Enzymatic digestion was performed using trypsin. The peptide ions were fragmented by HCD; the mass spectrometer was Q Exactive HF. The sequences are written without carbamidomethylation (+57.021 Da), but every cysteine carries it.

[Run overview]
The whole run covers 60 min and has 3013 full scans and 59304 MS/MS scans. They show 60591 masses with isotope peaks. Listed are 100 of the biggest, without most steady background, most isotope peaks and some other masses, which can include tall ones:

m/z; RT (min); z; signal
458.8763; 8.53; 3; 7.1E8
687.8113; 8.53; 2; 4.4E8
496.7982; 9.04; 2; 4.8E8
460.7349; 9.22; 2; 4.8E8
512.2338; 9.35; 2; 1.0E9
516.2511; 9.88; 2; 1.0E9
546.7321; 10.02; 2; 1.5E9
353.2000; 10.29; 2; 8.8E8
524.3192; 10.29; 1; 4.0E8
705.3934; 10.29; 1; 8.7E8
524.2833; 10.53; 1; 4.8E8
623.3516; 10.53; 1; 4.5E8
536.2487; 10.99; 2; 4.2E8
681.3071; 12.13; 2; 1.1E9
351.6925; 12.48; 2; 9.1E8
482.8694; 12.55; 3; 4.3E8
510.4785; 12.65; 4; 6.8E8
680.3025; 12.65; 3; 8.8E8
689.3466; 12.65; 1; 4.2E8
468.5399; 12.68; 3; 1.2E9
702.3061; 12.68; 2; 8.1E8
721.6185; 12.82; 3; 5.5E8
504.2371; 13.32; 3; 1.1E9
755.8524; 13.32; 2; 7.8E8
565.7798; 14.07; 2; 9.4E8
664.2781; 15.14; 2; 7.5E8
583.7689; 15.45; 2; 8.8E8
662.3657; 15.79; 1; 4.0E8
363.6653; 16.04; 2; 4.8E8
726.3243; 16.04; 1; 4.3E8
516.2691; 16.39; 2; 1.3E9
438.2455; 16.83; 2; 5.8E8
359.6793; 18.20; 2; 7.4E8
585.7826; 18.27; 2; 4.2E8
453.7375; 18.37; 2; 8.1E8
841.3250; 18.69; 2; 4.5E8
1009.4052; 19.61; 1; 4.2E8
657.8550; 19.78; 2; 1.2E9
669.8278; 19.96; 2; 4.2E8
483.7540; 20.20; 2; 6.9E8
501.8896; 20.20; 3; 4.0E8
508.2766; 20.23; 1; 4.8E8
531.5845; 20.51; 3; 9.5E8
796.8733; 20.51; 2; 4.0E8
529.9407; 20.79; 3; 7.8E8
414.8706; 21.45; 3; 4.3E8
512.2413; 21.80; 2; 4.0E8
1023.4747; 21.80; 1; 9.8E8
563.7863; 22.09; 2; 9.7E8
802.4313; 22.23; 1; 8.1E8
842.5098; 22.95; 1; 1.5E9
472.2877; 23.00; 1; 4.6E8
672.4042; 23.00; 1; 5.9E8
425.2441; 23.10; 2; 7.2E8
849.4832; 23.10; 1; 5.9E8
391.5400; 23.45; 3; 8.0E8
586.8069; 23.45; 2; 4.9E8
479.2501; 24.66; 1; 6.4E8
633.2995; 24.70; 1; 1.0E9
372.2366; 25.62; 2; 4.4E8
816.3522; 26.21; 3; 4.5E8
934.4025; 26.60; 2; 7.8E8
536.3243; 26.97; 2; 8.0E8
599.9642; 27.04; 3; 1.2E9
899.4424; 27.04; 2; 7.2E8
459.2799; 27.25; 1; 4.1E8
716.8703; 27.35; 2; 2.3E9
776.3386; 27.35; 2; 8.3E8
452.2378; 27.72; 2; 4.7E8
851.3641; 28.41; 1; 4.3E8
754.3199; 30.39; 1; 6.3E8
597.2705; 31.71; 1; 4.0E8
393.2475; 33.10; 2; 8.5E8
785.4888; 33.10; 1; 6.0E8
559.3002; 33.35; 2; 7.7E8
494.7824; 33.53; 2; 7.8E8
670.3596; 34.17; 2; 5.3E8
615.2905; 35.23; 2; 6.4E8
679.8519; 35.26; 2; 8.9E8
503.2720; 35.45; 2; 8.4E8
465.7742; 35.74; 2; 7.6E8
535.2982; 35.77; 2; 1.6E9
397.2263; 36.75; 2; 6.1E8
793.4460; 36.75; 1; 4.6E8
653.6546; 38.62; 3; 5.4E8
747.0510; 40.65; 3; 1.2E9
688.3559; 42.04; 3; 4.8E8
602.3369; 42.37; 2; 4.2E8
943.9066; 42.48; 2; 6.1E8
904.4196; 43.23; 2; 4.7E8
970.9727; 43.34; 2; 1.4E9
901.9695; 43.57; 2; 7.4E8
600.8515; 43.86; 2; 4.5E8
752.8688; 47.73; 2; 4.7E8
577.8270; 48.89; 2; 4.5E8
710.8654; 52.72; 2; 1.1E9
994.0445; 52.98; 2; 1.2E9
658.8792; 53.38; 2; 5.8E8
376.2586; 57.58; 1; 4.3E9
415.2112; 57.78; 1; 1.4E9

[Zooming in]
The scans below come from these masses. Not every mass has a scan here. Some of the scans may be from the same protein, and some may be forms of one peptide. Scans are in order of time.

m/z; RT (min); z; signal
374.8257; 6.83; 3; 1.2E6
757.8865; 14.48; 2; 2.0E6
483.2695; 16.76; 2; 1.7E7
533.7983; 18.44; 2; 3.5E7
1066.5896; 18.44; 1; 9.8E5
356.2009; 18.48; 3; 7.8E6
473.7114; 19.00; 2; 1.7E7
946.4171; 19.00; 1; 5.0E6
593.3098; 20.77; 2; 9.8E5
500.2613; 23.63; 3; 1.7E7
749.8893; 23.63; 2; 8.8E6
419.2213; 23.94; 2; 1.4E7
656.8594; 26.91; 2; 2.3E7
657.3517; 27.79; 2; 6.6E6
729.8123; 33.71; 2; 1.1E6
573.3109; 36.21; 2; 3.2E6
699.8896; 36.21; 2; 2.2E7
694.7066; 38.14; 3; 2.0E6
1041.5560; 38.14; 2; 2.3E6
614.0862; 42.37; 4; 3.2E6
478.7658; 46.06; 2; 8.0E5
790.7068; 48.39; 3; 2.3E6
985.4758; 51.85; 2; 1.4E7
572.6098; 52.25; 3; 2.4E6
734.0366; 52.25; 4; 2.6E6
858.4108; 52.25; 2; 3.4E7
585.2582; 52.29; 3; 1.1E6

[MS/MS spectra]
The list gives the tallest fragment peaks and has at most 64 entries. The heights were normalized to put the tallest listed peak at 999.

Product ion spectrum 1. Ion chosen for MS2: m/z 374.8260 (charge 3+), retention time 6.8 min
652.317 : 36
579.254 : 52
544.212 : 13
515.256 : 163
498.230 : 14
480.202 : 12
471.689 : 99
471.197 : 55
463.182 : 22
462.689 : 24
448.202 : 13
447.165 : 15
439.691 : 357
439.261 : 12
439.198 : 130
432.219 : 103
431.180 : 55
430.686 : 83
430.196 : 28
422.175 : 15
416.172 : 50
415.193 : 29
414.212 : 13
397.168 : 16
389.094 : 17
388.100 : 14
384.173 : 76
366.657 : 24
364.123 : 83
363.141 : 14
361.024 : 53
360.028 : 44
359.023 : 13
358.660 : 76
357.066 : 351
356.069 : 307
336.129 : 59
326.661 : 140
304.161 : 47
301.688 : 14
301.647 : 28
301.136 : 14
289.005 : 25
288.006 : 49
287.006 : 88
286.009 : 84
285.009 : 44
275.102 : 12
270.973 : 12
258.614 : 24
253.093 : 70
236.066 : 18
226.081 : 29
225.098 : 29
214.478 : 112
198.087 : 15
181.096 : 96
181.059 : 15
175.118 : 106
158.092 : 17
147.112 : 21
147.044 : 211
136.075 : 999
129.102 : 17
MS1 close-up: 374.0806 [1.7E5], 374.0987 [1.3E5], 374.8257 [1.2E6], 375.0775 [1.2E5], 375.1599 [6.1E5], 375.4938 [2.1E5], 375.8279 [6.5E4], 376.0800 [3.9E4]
Peptide candidates:
  YQDHM[Oxidation]QER [very high]
Peak annotations:
- Imm-Y, 136.075
- y4-CH4SO, 515.256
- y5-CH4SO(2+), 326.661
- y1, 175.118
- y3, 432.219
- y7-NH3(2+), 471.689
- y5(2+), 358.660
- y6-CH4SO(2+), 384.173
- y7-H2O(2+), 471.197
- y4, 579.254
- y6(2+), 416.172
- y2, 304.161
- y5-CH4SO, 652.317
- y3-NH3, 415.193
- y1-NH3, 158.092
- y7-CH4SO(2+), 448.202
- b4, 544.212
- y3-H2O, 414.212
- b2-NH3, 275.102
- y7(2+), 480.202

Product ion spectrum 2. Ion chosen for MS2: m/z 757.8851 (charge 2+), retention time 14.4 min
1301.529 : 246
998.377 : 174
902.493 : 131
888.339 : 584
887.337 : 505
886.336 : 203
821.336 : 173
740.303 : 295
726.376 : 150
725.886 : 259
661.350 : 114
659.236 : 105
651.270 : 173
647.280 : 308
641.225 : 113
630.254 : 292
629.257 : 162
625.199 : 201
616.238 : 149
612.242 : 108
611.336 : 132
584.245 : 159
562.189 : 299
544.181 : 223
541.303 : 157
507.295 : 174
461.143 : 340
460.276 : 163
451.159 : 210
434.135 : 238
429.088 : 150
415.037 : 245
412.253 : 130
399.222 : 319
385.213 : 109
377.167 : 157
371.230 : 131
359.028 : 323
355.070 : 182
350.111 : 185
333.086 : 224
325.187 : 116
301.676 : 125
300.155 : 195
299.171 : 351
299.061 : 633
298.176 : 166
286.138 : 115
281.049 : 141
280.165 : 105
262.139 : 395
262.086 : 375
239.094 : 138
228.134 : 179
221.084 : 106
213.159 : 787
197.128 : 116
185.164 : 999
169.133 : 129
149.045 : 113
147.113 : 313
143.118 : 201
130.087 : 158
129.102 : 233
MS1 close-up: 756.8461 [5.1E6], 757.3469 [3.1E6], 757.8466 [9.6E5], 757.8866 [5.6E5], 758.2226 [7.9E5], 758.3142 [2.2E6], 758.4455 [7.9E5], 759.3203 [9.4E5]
Peptide candidates:
  LSM[Oxidation]QHLQSADQIK [low]
Peak annotations:
- y1, 147.113
- precursor-CH4SO(2+), 725.886
- y1-H2O, 129.102
- y1-NH3, 130.087
- y3-NH3, 371.230
- y8, 902.493
- y6, 661.350

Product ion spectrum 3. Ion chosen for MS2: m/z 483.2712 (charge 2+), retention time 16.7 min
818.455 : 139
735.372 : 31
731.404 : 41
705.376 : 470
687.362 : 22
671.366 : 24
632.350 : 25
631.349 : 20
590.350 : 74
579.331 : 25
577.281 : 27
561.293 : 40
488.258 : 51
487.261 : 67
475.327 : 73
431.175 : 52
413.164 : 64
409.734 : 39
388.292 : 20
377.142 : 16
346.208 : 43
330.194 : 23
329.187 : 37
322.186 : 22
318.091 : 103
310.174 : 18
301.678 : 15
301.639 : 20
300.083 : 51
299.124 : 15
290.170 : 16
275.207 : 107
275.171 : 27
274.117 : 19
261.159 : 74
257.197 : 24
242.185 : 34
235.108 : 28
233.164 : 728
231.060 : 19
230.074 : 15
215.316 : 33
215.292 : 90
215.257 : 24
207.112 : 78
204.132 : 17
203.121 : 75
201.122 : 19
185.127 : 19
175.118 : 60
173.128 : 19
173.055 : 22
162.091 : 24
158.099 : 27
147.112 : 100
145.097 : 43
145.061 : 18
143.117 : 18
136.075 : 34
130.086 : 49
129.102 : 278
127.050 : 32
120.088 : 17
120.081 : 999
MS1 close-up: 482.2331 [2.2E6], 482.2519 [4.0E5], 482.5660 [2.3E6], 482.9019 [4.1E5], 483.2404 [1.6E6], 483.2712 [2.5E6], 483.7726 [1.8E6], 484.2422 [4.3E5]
Peptide candidates:
  FIDDSLKK [very high]
Peak annotations:
- Imm-F, 120.081
- a2, 233.164
- y6, 705.376
- y1-H2O, 129.102
- y7, 818.455
- y2, 275.207
- int(DDS), 318.091
- y1, 147.112
- y5, 590.350
- b2, 261.159
- y4, 475.327
- int(IDDS), 431.175
- int(DDS-H2O), 300.083
- y1-NH3, 130.086
- y7(2+), 409.734
- int(LK), 242.185
- y2-H2O, 257.197
- y6-H2O, 687.362
- y3, 388.292
- int(SL-CO), 173.128
- int(DD), 231.060
- int(SL), 201.122

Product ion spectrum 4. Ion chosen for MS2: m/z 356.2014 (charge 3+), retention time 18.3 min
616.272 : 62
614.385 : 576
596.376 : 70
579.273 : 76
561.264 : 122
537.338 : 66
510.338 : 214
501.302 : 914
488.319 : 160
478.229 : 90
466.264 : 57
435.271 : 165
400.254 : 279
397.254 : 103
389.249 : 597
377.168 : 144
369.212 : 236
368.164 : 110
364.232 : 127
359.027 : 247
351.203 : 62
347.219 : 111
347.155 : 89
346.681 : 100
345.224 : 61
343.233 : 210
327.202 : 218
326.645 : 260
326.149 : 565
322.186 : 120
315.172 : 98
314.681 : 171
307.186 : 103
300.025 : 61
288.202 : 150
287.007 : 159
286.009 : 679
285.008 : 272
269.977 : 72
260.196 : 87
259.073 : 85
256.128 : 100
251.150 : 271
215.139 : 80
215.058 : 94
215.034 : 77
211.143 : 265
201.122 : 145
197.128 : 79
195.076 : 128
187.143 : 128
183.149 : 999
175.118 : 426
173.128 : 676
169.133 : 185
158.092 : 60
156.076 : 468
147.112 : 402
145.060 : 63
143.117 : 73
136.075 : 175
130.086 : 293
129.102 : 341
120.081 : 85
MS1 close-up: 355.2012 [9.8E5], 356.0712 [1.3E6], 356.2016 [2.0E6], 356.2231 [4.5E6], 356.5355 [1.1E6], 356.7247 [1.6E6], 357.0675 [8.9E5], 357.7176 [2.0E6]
Peptide candidates:
  KGEYTVTLR [high]
Peak annotations:
- y3, 389.249
- y1, 175.118
- Imm-Y, 136.075
- y4, 488.319
- y2, 288.202
- b5-H2O, 561.264
- b4, 478.229
- b5, 579.273
- y1-NH3, 158.092

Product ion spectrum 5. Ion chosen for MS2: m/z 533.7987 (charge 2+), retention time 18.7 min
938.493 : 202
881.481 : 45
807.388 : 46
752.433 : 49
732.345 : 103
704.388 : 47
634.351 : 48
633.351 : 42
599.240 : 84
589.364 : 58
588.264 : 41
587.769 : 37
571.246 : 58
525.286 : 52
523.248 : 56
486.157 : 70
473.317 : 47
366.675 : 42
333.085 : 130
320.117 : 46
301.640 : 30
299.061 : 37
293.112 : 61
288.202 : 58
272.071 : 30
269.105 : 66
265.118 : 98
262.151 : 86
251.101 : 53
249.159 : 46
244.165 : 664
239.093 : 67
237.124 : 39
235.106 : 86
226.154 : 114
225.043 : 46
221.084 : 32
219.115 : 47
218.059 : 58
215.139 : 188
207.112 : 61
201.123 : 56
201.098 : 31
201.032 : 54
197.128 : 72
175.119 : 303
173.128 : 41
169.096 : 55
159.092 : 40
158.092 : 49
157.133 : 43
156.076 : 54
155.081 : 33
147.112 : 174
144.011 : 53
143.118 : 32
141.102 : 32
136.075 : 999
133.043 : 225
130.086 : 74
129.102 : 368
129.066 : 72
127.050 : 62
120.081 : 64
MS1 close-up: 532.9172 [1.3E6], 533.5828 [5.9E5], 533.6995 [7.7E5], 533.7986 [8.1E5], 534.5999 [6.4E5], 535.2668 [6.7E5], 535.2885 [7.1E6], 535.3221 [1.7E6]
Peptide candidates:
  KGEYTVTLR [very high]
Peak annotations:
- Imm-Y, 136.075
- y1, 175.119
- y8, 938.493
- y2, 288.202
- y5, 589.364
- b2-NH3, 169.096
- precursor-NH3(2+), 525.286
- y1-NH3, 158.092
- y6, 752.433
- y7, 881.481

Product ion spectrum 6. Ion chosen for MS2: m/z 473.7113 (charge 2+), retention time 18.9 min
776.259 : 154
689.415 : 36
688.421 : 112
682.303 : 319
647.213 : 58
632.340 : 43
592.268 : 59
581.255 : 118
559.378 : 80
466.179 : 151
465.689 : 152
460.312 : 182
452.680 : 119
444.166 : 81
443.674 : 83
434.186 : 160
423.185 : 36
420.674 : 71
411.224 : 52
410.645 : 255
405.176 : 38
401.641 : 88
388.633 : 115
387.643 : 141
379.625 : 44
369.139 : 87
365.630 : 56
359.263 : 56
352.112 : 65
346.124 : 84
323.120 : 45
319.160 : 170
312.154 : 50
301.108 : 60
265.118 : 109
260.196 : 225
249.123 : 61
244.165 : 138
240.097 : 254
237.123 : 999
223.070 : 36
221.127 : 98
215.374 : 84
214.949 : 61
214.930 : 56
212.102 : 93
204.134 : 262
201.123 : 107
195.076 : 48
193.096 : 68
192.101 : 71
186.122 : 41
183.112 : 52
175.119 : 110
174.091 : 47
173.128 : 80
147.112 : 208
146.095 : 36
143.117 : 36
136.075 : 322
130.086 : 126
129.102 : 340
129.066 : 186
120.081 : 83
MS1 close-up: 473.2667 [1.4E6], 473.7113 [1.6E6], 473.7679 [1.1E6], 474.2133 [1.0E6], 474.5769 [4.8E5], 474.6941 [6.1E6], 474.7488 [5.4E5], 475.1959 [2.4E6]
Peptide candidates:
  TYTFDDGK [very high]
Peak annotations:
- a2, 237.123
- y1-H2O, 129.102
- Imm-Y, 136.075
- y6, 682.303
- y2, 204.134
- y1, 147.112
- y3, 319.160
- y4, 434.186
- y1-NH3, 130.086
- y5, 581.255
- b2, 265.118
- Imm-F, 120.081
- y2-H2O, 186.122
- y7(2+), 423.185

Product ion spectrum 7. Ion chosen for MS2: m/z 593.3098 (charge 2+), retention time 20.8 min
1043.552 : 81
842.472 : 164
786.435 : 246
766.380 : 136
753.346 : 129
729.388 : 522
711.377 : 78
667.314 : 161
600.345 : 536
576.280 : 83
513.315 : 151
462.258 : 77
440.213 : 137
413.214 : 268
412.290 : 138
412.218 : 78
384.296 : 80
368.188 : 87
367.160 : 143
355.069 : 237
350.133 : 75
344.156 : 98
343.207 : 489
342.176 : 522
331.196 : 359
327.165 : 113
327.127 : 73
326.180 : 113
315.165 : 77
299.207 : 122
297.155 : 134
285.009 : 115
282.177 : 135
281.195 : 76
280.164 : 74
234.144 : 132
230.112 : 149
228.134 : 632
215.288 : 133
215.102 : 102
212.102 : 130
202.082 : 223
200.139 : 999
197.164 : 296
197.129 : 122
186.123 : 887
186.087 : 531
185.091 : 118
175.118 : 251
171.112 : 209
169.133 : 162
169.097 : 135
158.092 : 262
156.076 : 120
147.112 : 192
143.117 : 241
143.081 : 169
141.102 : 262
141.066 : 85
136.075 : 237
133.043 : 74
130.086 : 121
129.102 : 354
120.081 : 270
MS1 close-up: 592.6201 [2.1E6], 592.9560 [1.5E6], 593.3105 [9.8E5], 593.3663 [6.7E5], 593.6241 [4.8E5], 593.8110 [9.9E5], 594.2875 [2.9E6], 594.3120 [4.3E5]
Peptide candidates:
  VANDPNIDLSK [moderate]
Peak annotations:
- y1-H2O, 129.102
- y7, 786.435
- a2, 143.117
- b2, 171.112
- y1, 147.112
- y2, 234.144
- y1-NH3, 130.086
- y4, 462.258

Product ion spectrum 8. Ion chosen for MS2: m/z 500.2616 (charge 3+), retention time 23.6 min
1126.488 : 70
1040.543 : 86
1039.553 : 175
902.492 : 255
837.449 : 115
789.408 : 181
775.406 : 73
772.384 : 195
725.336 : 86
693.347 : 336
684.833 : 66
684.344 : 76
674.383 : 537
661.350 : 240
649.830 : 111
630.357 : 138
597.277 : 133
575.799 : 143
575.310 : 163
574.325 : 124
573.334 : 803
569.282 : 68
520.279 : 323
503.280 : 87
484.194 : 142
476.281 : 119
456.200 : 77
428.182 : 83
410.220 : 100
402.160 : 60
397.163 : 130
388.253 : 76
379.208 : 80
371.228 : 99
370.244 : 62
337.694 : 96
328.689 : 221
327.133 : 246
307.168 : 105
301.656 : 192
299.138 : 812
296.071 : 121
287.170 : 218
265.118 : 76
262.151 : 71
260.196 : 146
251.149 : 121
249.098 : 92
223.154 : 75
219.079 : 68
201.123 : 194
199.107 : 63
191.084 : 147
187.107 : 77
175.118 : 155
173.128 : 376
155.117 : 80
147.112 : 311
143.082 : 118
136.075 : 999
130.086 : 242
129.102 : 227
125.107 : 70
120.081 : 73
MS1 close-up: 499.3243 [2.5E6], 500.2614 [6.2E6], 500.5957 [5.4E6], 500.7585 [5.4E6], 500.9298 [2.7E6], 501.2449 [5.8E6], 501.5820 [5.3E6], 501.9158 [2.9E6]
Peptide candidates:
  LSMQHLQSADQIK [very high]
Peak annotations:
- a2, 173.128
- y12(2+), 693.347
- y9(2+), 520.279
- y1, 147.112
- y8, 902.492
- y1-NH3, 130.086
- y6, 661.350
- y1-H2O, 129.102
- y7-NH3, 772.384
- b2, 201.123
- y7, 789.408
- y9, 1039.553
- y10-H2O(2+), 575.310
- y2, 260.196
- y10-NH3(2+), 575.799
- int(SMQH), 484.194
- b5, 597.277
- int(MQH), 397.163
- y5, 574.325
- y11(2+), 649.830
- y3-NH3, 371.228
- y4, 503.280
- int(QHL), 379.208
- y3, 388.253
- y12-H2O(2+), 684.344
- a5, 569.282
- y12-NH3(2+), 684.833
- y3-H2O, 370.244
- int(QSAD), 402.160

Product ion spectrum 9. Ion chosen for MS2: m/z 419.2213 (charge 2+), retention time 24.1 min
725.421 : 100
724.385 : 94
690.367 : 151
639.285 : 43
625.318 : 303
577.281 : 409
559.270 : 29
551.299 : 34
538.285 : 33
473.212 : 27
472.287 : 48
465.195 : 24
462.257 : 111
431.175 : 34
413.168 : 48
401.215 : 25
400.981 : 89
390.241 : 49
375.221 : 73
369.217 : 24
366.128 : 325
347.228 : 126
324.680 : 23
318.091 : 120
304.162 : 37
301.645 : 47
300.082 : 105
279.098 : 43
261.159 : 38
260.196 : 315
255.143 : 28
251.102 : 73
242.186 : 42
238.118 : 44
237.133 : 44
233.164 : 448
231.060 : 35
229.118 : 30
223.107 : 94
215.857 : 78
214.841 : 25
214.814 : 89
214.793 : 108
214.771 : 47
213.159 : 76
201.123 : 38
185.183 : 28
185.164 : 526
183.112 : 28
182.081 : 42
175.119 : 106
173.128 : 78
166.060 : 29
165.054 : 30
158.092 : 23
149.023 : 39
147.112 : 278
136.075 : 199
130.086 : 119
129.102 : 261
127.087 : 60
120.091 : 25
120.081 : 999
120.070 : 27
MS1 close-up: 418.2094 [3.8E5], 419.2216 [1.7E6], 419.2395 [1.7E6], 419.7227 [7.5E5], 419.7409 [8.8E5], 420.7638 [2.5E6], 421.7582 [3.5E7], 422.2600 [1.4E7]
Against scan 3, the neutral mass is about 128.10 Da lighter. The peaks in common include that scan's b2 and y1. Moved by the same mass: that scan's y3 to 260.196 (y2 here), y4 to 347.228 (y3 here), y5 to 462.257 (y4 here), y6 to 577.281 (y5 here), y7 to 690.367 (y6 here).
Peptide candidates:
  FIDDSLK [very high]
Peak annotations:
- Imm-F, 120.081
- a2, 233.164
- y5, 577.281
- y2, 260.196
- y1, 147.112
- y1-H2O, 129.102
- y6, 690.367
- y3, 347.228
- int(DDS), 318.091
- y1-NH3, 130.086
- y4, 462.257
- int(DDS-H2O), 300.082
- int(SL-CO), 173.128
- y2-H2O, 242.186
- int(SL), 201.123
- b2, 261.159
- int(DD), 231.060
- int(IDDS), 431.175
- int(ID), 229.118
- y5-H2O, 559.270
- int(SL-H2O), 183.112

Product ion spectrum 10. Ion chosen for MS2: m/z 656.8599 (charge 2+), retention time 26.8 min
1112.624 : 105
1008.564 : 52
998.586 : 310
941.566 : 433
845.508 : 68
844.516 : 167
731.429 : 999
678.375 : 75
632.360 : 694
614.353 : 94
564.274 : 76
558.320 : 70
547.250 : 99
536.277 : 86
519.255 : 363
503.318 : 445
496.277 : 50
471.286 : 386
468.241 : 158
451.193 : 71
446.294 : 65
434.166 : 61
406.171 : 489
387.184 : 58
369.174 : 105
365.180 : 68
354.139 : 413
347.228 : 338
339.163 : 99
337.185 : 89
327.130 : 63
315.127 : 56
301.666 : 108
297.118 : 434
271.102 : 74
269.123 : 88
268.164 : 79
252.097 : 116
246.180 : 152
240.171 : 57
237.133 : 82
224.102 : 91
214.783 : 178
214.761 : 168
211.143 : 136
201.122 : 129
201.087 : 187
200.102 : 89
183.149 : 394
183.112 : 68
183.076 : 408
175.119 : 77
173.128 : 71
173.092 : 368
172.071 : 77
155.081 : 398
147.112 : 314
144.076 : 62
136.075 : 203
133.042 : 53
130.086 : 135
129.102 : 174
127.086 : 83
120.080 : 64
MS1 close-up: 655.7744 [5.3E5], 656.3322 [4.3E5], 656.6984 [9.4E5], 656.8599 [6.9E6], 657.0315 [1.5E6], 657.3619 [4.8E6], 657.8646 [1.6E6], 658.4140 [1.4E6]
Peptide candidates:
  EANGPIVEGVTVK [very high]
Peak annotations:
- y7, 731.429
- y6, 632.360
- y5, 503.318
- b3-H2O, 297.118
- y9, 941.566
- b4-H2O, 354.139
- b2-H2O, 183.076
- int(GP), 155.081
- int(PI-CO), 183.149
- y9(2+), 471.286
- a2, 173.092
- y3, 347.228
- y1, 147.112
- y10, 998.586
- b2, 201.087
- y1-H2O, 129.102
- y8, 844.516
- y2, 246.180
- int(PI), 211.143
- y1-NH3, 130.086
- int(VT), 201.122
- y11, 1112.624
- y6-H2O, 614.353
- int(NGP), 269.123
- int(GP-CO), 127.086
- int(GPI), 268.164
- int(NG), 172.071
- b6-H2O, 564.274
- b5-H2O, 451.193
- int(VT-CO), 173.128
- int(VT-H2O), 183.112
- y4, 446.294
- int(NG-CO), 144.076
- int(EGVT), 387.184
- b3, 315.127
- int(PIVEG), 496.277

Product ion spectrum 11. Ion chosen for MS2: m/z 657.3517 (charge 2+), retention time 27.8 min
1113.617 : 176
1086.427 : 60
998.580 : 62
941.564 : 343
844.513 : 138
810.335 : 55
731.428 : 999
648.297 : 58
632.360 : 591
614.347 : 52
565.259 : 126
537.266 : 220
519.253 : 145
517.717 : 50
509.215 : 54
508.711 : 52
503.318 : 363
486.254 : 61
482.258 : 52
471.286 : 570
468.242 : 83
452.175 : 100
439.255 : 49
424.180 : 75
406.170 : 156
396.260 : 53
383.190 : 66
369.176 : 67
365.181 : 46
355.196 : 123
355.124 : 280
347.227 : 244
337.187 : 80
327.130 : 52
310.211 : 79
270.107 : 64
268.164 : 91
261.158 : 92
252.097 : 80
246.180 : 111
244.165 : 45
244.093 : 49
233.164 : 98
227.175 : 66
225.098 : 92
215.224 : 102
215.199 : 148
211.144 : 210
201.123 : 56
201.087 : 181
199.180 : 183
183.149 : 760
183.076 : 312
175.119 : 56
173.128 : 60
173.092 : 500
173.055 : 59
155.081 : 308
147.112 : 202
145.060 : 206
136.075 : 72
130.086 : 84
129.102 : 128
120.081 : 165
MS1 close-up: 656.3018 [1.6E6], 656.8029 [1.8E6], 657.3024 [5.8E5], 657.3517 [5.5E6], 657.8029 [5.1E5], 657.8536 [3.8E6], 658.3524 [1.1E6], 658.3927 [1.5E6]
Relative to scan 10, the neutral mass is about 0.98 Da heavier. Shared peaks include that scan's y3, y5, y6, y7, y8, y9, y9(2+) and y10. Moved by the same mass: that scan's y11 to 1113.617.
Peptide candidates:
  EAN[Deamidated]GPIVEGVTVK [very high]
Peak annotations:
- y7, 731.428
- int(PI-CO), 183.149
- y6, 632.360
- y9(2+), 471.286
- a2, 173.092
- y5, 503.318
- y9, 941.564
- b2-H2O, 183.076
- int(GP), 155.081
- b4-H2O, 355.124
- y3, 347.227
- int(PI), 211.144
- int(N[Deamidated]G-CO), 145.060
- y1, 147.112
- b2, 201.087
- y11, 1113.617
- y8, 844.513
- y1-H2O, 129.102
- b6-H2O, 565.259
- y2, 246.180
- b5-H2O, 452.175
- int(GPI), 268.164
- y1-NH3, 130.086
- int(PIV), 310.211
- int(N[Deamidated]GPI), 383.190
- int(N[Deamidated]GP), 270.107
- y10, 998.580
- int(VT-CO), 173.128
- int(N[Deamidated]G), 173.055
- int(VT), 201.123
- y6-H2O, 614.347
- int(PIVE), 439.255
- int(AN[Deamidated]G), 244.093

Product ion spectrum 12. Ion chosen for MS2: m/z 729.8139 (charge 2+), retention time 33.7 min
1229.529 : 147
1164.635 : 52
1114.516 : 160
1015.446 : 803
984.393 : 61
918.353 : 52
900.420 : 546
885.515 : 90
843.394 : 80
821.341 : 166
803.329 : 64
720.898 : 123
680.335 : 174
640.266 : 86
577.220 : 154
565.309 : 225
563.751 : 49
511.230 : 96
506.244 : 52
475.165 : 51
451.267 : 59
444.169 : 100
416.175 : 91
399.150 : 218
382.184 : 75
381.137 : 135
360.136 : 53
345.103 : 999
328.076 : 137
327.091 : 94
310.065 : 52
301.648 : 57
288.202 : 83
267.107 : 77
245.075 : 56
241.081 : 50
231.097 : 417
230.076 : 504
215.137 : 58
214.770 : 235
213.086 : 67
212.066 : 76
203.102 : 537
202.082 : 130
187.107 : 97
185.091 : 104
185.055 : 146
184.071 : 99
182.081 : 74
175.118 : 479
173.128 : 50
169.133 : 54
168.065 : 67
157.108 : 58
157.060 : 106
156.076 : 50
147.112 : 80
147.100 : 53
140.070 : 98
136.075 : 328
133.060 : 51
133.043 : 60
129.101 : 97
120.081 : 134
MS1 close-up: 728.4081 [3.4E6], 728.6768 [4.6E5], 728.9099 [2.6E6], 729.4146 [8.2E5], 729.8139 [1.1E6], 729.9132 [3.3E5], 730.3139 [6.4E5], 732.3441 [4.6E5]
Peptide candidates:
  NN[Deamidated]DVDGYDNYIR [low]
  N[Deamidated]NDVDGYDNYIR [low]
Same sequence; the site is what is uncertain.
Peak annotations (top candidate):
- b3, 345.103
- y8, 1015.446
- y7, 900.420
- b2, 230.076
- y1, 175.118
- Imm-Y, 136.075
- y4, 565.309
- y5, 680.335
- y9, 1114.516
- y10, 1229.529
- b3-NH3, 328.076
- a2, 202.082
- b4, 444.169
- b3-H2O, 327.091
- a4, 416.175
- y2, 288.202
- y6, 843.394
- b2-H2O, 212.066
- y3, 451.267
- y1-H2O, 157.108

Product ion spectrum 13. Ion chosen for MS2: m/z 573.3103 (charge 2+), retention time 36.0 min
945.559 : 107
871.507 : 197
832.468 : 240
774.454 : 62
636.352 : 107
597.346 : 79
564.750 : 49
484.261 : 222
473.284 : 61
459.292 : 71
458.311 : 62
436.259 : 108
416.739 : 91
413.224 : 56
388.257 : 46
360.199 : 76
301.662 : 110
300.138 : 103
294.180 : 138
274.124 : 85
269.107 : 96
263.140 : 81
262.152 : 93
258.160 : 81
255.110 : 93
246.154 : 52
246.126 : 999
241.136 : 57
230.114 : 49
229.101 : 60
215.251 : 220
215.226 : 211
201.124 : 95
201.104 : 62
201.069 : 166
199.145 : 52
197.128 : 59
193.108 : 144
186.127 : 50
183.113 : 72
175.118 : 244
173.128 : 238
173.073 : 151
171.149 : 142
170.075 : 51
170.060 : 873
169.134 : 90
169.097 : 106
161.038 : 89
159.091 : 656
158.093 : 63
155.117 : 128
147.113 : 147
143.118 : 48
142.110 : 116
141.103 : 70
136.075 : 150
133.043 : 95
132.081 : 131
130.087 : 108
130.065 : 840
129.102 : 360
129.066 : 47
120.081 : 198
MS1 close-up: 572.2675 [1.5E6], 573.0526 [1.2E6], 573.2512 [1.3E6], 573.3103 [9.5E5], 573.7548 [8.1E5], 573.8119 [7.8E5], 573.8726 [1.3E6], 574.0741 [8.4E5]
Peptide candidates:
  CIPAMIAIQK isolated at M+1 [low]
Peak annotations:
- a2, 246.126
- y1-H2O, 129.102
- y8, 871.507
- y1, 147.113
- y1-NH3, 130.087
- y8(2+), 436.259
- a1, 133.043
- b2, 274.124
- y4, 459.292
- y7, 774.454
- y3, 388.257

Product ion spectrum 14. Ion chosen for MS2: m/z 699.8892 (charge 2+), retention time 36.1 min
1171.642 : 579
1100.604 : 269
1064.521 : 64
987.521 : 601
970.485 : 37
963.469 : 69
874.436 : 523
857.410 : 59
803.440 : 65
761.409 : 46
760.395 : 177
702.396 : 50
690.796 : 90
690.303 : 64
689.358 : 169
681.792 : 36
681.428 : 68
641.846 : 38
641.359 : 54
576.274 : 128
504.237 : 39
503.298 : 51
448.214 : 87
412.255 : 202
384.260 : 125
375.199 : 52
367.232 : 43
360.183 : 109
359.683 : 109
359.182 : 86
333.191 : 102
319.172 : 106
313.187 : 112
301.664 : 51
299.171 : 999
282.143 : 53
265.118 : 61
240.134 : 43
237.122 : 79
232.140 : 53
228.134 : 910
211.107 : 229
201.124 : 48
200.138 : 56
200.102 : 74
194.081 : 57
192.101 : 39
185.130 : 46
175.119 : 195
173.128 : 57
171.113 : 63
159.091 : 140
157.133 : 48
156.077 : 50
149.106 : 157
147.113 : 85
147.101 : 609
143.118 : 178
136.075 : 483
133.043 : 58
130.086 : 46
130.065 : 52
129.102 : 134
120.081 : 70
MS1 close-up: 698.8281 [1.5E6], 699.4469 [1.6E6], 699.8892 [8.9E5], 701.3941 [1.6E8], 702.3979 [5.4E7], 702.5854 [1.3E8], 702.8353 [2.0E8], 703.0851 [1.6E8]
Peptide candidates:
  VQAIINALQESGR [very high]
Peak annotations:
- b3, 299.171
- b2, 228.134
- y9, 987.521
- y11, 1171.642
- y8, 874.436
- y10, 1100.604
- b2-NH3, 211.107
- b4, 412.255
- y1, 175.119
- y7, 760.395
- y6, 689.358
- y5, 576.274
- a4, 384.260
- int(QAI), 313.187
- y3, 319.172
- y4, 448.214
- int(QA), 200.102
- y8-NH3, 857.410
- a2, 200.138
- b3-NH3, 282.143
- y2, 232.140
- int(AI-CO), 157.133
- int(AI), 185.130
- y12-NH3(2+), 641.846
- y9-NH3, 970.485
Likely interfering peptide: GIYTCTAQGIWK (2+, m/z 699.35): y1 147.113, b2 171.113, y2 333.191, y4 503.298, y6 702.396, y7 803.440, y8 963.469, y9 1064.521

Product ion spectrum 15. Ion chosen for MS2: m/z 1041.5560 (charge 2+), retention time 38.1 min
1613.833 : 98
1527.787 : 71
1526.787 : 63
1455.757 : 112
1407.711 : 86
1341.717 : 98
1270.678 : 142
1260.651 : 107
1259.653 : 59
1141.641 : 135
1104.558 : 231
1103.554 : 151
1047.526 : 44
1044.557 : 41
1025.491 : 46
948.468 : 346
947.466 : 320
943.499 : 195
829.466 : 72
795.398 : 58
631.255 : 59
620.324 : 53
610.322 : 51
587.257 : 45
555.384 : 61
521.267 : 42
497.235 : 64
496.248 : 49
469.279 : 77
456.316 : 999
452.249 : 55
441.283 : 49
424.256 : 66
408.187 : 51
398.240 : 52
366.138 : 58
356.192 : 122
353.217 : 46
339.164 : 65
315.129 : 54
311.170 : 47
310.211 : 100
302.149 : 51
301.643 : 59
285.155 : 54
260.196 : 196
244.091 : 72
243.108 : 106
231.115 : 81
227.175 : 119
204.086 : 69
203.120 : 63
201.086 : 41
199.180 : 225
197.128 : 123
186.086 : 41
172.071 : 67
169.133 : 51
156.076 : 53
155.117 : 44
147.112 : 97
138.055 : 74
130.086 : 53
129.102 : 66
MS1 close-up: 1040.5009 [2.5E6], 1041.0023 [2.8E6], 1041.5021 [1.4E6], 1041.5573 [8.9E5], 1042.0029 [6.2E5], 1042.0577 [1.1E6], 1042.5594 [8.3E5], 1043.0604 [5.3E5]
Peptide candidates:
  LIGNASANAEVVNNCVPVLK [very high]
Peak annotations:
- y4, 456.316
- a2, 199.180
- y2, 260.196
- y8, 943.499
- y11, 1270.678
- y10, 1141.641
- int(VP), 197.128
- int(IGNA), 356.192
- b2, 227.175
- y13, 1455.757
- int(GNA), 243.108
- int(PVL), 310.211
- y15, 1613.833
- y12, 1341.717
- y1, 147.112
- b5, 469.279
- y14 iso1, 1527.787
- int(GN), 172.071
- y1-H2O, 129.102
- y14, 1526.787
- y5, 555.384
- b9-NH3, 795.398
- b5-NH3, 452.249
- int(NAE), 315.129
- int(IGN), 285.155
- y1-NH3, 130.086
- b4, 398.240
- int(VP-CO), 169.133
- b7-NH3, 610.322
- a5, 441.283
- int(AE), 201.086
- int(NA), 186.086

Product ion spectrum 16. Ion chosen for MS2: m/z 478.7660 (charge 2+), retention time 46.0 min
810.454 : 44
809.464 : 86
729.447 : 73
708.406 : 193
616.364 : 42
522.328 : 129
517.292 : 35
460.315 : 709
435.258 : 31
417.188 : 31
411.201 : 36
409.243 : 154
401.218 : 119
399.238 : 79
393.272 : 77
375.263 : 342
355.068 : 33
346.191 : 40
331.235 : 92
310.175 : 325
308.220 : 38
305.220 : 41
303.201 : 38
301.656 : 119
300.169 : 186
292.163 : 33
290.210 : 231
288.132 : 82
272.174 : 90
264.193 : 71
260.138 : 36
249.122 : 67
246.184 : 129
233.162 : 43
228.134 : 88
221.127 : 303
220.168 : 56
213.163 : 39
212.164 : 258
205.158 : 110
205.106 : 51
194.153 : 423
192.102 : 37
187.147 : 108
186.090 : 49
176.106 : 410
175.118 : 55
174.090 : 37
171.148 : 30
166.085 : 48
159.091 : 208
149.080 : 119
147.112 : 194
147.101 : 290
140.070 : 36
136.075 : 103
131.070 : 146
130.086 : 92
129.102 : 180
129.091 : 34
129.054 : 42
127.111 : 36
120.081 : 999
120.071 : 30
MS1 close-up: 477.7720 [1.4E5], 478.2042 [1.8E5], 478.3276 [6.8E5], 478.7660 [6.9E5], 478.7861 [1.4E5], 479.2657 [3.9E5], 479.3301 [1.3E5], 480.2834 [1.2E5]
Peptide candidates:
  FTWLVYK [very high]
Peak annotations:
- Imm-F, 120.081
- y2, 310.175
- a2, 221.127
- Imm-W, 159.091
- y1, 147.112
- y5, 708.406
- y1-H2O, 129.102
- y3, 409.243
- y4, 522.328
- int(TWL), 401.218
- Imm-Y, 136.075
- y1-NH3, 130.086
- int(WLV), 399.238
- b2, 249.122
- y5-NH3(2+), 346.191
- y2-H2O, 292.163
- b3-H2O, 417.188

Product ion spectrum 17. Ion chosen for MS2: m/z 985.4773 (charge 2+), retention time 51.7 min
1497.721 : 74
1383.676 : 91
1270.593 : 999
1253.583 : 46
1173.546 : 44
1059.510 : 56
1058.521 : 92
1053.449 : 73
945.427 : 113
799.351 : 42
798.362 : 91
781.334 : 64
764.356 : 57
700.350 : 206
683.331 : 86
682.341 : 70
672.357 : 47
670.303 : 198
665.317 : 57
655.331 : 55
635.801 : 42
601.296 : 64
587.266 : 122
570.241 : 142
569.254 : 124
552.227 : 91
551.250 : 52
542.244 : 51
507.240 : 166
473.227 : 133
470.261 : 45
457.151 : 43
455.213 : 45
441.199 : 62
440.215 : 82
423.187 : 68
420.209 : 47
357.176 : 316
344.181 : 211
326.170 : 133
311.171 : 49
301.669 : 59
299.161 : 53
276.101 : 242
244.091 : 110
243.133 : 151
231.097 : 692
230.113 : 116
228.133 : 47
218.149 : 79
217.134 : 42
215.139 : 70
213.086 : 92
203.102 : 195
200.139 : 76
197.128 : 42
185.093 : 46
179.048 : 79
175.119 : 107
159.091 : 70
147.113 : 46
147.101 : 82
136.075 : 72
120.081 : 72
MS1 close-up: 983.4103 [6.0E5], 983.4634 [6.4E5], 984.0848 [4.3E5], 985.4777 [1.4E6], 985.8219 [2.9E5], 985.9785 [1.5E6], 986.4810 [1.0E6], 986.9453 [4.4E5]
Peptide candidates:
  TEIENLPDLFQYSSDAK [very high]
Peak annotations:
- y11, 1270.593
- b2, 231.097
- int(IEN), 357.176
- b3, 344.181
- b6, 700.350
- y6, 670.303
- a2, 203.102
- y5, 507.240
- int(EI), 243.133
- b5-NH3, 570.241
- b3-H2O, 326.170
- b4, 473.227
- b5-H2O, 569.254
- b5, 587.266
- y8, 945.427
- int(EN), 244.091
- b2-H2O, 213.086
- y9, 1058.521
- y12, 1383.676
- y7, 798.362
- int(NLPD), 440.215
- y2, 218.149
- y2-H2O, 200.139
- y13, 1497.721
- Imm-Y, 136.075
- Imm-F, 120.081
- int(EI-CO), 215.139
- b6-H2O, 682.341
- y7-NH3, 781.334
- int(PDLFQ), 601.296
- int(PDLFQY), 764.356
- int(NL), 228.133
- y4, 420.209
- a6, 672.357
- y1, 147.113
- int(IENL), 470.261
- b4-H2O, 455.213
- y10, 1173.546
- y11(2+), 635.801

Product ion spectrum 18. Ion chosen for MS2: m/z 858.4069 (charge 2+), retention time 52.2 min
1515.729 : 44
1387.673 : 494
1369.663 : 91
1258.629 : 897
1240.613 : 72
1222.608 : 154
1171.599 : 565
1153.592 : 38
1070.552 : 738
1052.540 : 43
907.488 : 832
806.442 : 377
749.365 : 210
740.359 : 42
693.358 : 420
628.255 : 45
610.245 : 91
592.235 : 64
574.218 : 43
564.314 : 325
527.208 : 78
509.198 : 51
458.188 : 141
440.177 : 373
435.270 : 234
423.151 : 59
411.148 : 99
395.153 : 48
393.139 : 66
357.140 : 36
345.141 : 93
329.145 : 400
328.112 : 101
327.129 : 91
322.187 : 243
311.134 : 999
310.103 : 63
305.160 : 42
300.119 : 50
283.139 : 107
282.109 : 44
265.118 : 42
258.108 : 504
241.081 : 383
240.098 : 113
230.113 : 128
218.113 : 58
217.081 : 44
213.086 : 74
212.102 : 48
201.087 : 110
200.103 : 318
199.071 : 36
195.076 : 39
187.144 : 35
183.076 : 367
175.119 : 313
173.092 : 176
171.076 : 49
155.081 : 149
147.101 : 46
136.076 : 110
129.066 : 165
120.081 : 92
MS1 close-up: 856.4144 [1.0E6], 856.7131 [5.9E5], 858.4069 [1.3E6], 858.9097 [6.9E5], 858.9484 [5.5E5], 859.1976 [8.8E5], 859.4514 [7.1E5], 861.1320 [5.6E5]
Peptide candidates:
  EAQESTYTLEELFR [very high]
Peak annotations:
- b3-H2O, 311.134
- y10, 1258.629
- y7, 907.488
- y8, 1070.552
- y9, 1171.599
- int(QE), 258.108
- y11, 1387.673
- y5, 693.358
- b3, 329.145
- y6, 806.442
- b4-H2O, 440.177
- b2-H2O, 183.076
- y4, 564.314
- int(AQ), 200.103
- y1, 175.119
- y2, 322.187
- y3, 435.270
- y12-H2O(2+), 749.365
- a2, 173.092
- b4, 458.188
- int(QE-CO), 230.113
- int(QE-H2O), 240.098
- Imm-Y, 136.076
- b2, 201.087
- int(QES), 345.141
- Imm-F, 120.081
- int(QES-H2O), 327.129
- y11-H2O, 1369.663
- b5-H2O, 527.208
- y10-H2O, 1240.613
- b6-H2O, 628.255
- y12, 1515.729
- int(ES), 217.081
- y8-H2O, 1052.540
- y2-NH3, 305.160
- int(TY), 265.118
- y9-H2O, 1153.592
- int(ES-H2O), 199.071

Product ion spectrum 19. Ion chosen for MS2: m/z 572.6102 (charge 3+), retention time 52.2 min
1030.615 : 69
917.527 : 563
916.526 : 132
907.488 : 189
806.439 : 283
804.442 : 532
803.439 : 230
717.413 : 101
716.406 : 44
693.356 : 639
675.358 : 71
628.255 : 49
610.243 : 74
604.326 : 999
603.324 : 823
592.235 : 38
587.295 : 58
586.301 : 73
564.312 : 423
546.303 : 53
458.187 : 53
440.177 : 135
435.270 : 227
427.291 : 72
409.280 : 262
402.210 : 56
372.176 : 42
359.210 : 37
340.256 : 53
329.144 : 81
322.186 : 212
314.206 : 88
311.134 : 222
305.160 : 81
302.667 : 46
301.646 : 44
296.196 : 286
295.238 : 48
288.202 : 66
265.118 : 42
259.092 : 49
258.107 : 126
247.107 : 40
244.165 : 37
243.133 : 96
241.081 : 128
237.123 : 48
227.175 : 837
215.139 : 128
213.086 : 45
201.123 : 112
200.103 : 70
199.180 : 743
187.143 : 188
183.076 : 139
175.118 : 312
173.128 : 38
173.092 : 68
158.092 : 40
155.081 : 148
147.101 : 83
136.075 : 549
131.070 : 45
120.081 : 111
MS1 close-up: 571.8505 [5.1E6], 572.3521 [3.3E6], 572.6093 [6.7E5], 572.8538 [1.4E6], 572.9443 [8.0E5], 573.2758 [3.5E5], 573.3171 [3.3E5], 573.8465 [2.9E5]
Same neutral mass as scan 18, at another charge and at about the same time. Recurring here: that scan's b4, y1, y2, y3, y4, y5, y6 and y7.
Peptide candidates:
  EAQESTYTLEELFR [very high]
Peak annotations:
- y5, 693.356
- Imm-Y, 136.075
- y4, 564.312
- y1, 175.118
- y6, 806.439
- y3, 435.270
- b3-H2O, 311.134
- y2, 322.186
- y7, 907.488
- b2-H2O, 183.076
- b4-H2O, 440.177
- Imm-F, 120.081
- b3, 329.144
- y2-NH3, 305.160
- y9(2+), 586.301
- a2, 173.092
- b4, 458.187
- y4-H2O, 546.303
- b6-H2O, 628.255
- int(LEE), 372.176
- y1-NH3, 158.092

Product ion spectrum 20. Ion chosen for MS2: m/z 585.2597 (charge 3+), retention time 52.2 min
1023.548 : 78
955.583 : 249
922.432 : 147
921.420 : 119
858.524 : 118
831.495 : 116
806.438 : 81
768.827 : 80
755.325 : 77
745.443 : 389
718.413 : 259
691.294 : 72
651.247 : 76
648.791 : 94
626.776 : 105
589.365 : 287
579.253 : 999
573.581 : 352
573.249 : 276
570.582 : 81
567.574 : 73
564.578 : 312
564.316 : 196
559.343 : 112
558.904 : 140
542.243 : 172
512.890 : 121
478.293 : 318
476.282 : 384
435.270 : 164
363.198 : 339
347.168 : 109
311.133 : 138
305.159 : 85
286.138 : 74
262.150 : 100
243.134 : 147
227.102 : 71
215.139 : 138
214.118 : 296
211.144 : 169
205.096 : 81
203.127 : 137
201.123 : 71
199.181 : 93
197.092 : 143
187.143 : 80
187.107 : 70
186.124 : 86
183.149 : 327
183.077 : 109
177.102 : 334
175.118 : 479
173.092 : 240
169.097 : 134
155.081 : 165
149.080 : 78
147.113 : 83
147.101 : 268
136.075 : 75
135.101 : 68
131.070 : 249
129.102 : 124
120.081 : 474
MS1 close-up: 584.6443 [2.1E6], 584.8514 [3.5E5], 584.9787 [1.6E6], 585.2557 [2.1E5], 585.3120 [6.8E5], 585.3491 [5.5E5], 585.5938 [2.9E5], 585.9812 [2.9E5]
Peptide candidates:
  EAQESTYTLEELFR plus a calcium ion in place of two protons (+37.947 Da), site not determined [low]
Peak annotations:
- precursor-H2O(3+), 579.253
- y1, 175.118
- Imm-F, 120.081
- a2, 173.092
- y4, 564.316
- y13(3+), 542.243
- y3, 435.270
- b3-H2O, 311.133
- b2-H2O, 183.077
- y2-NH3, 305.159
- y6, 806.438
- y12-NH3(2+), 768.827
- Imm-Y, 136.075

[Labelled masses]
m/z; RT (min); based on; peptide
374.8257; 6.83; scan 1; YQDHM[Oxidation]QER
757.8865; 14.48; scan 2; LSM[Oxidation]QHLQSADQIK (only a guess)
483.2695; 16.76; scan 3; FIDDSLKK
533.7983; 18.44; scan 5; KGEYTVTLR
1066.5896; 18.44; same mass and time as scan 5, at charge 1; KGEYTVTLR
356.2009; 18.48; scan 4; KGEYTVTLR
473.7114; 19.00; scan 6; TYTFDDGK
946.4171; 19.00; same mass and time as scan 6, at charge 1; TYTFDDGK
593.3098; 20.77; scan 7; VANDPNIDLSK (uncertain)
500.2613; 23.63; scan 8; LSMQHLQSADQIK
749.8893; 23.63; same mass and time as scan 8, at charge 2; LSMQHLQSADQIK
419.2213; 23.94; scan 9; FIDDSLK
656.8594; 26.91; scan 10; EANGPIVEGVTVK
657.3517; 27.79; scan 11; EAN[Deamidated]GPIVEGVTVK
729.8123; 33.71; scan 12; NN[Deamidated]DVDGYDNYIR (site uncertain)
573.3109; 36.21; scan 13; CIPAMIAIQK isolated at M+1 (uncertain)
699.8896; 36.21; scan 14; VQAIINALQESGR
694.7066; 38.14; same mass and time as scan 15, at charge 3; LIGNASANAEVVNNCVPVLK
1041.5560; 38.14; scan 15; LIGNASANAEVVNNCVPVLK
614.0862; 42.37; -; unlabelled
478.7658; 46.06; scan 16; FTWLVYK
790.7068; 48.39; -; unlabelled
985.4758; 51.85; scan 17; TEIENLPDLFQYSSDAK
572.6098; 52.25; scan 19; EAQESTYTLEELFR
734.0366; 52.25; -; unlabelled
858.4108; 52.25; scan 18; EAQESTYTLEELFR
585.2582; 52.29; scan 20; EAQESTYTLEELFR, carrying a calcium ion in place of two protons (+37.947 Da) at an undetermined site (only a guess)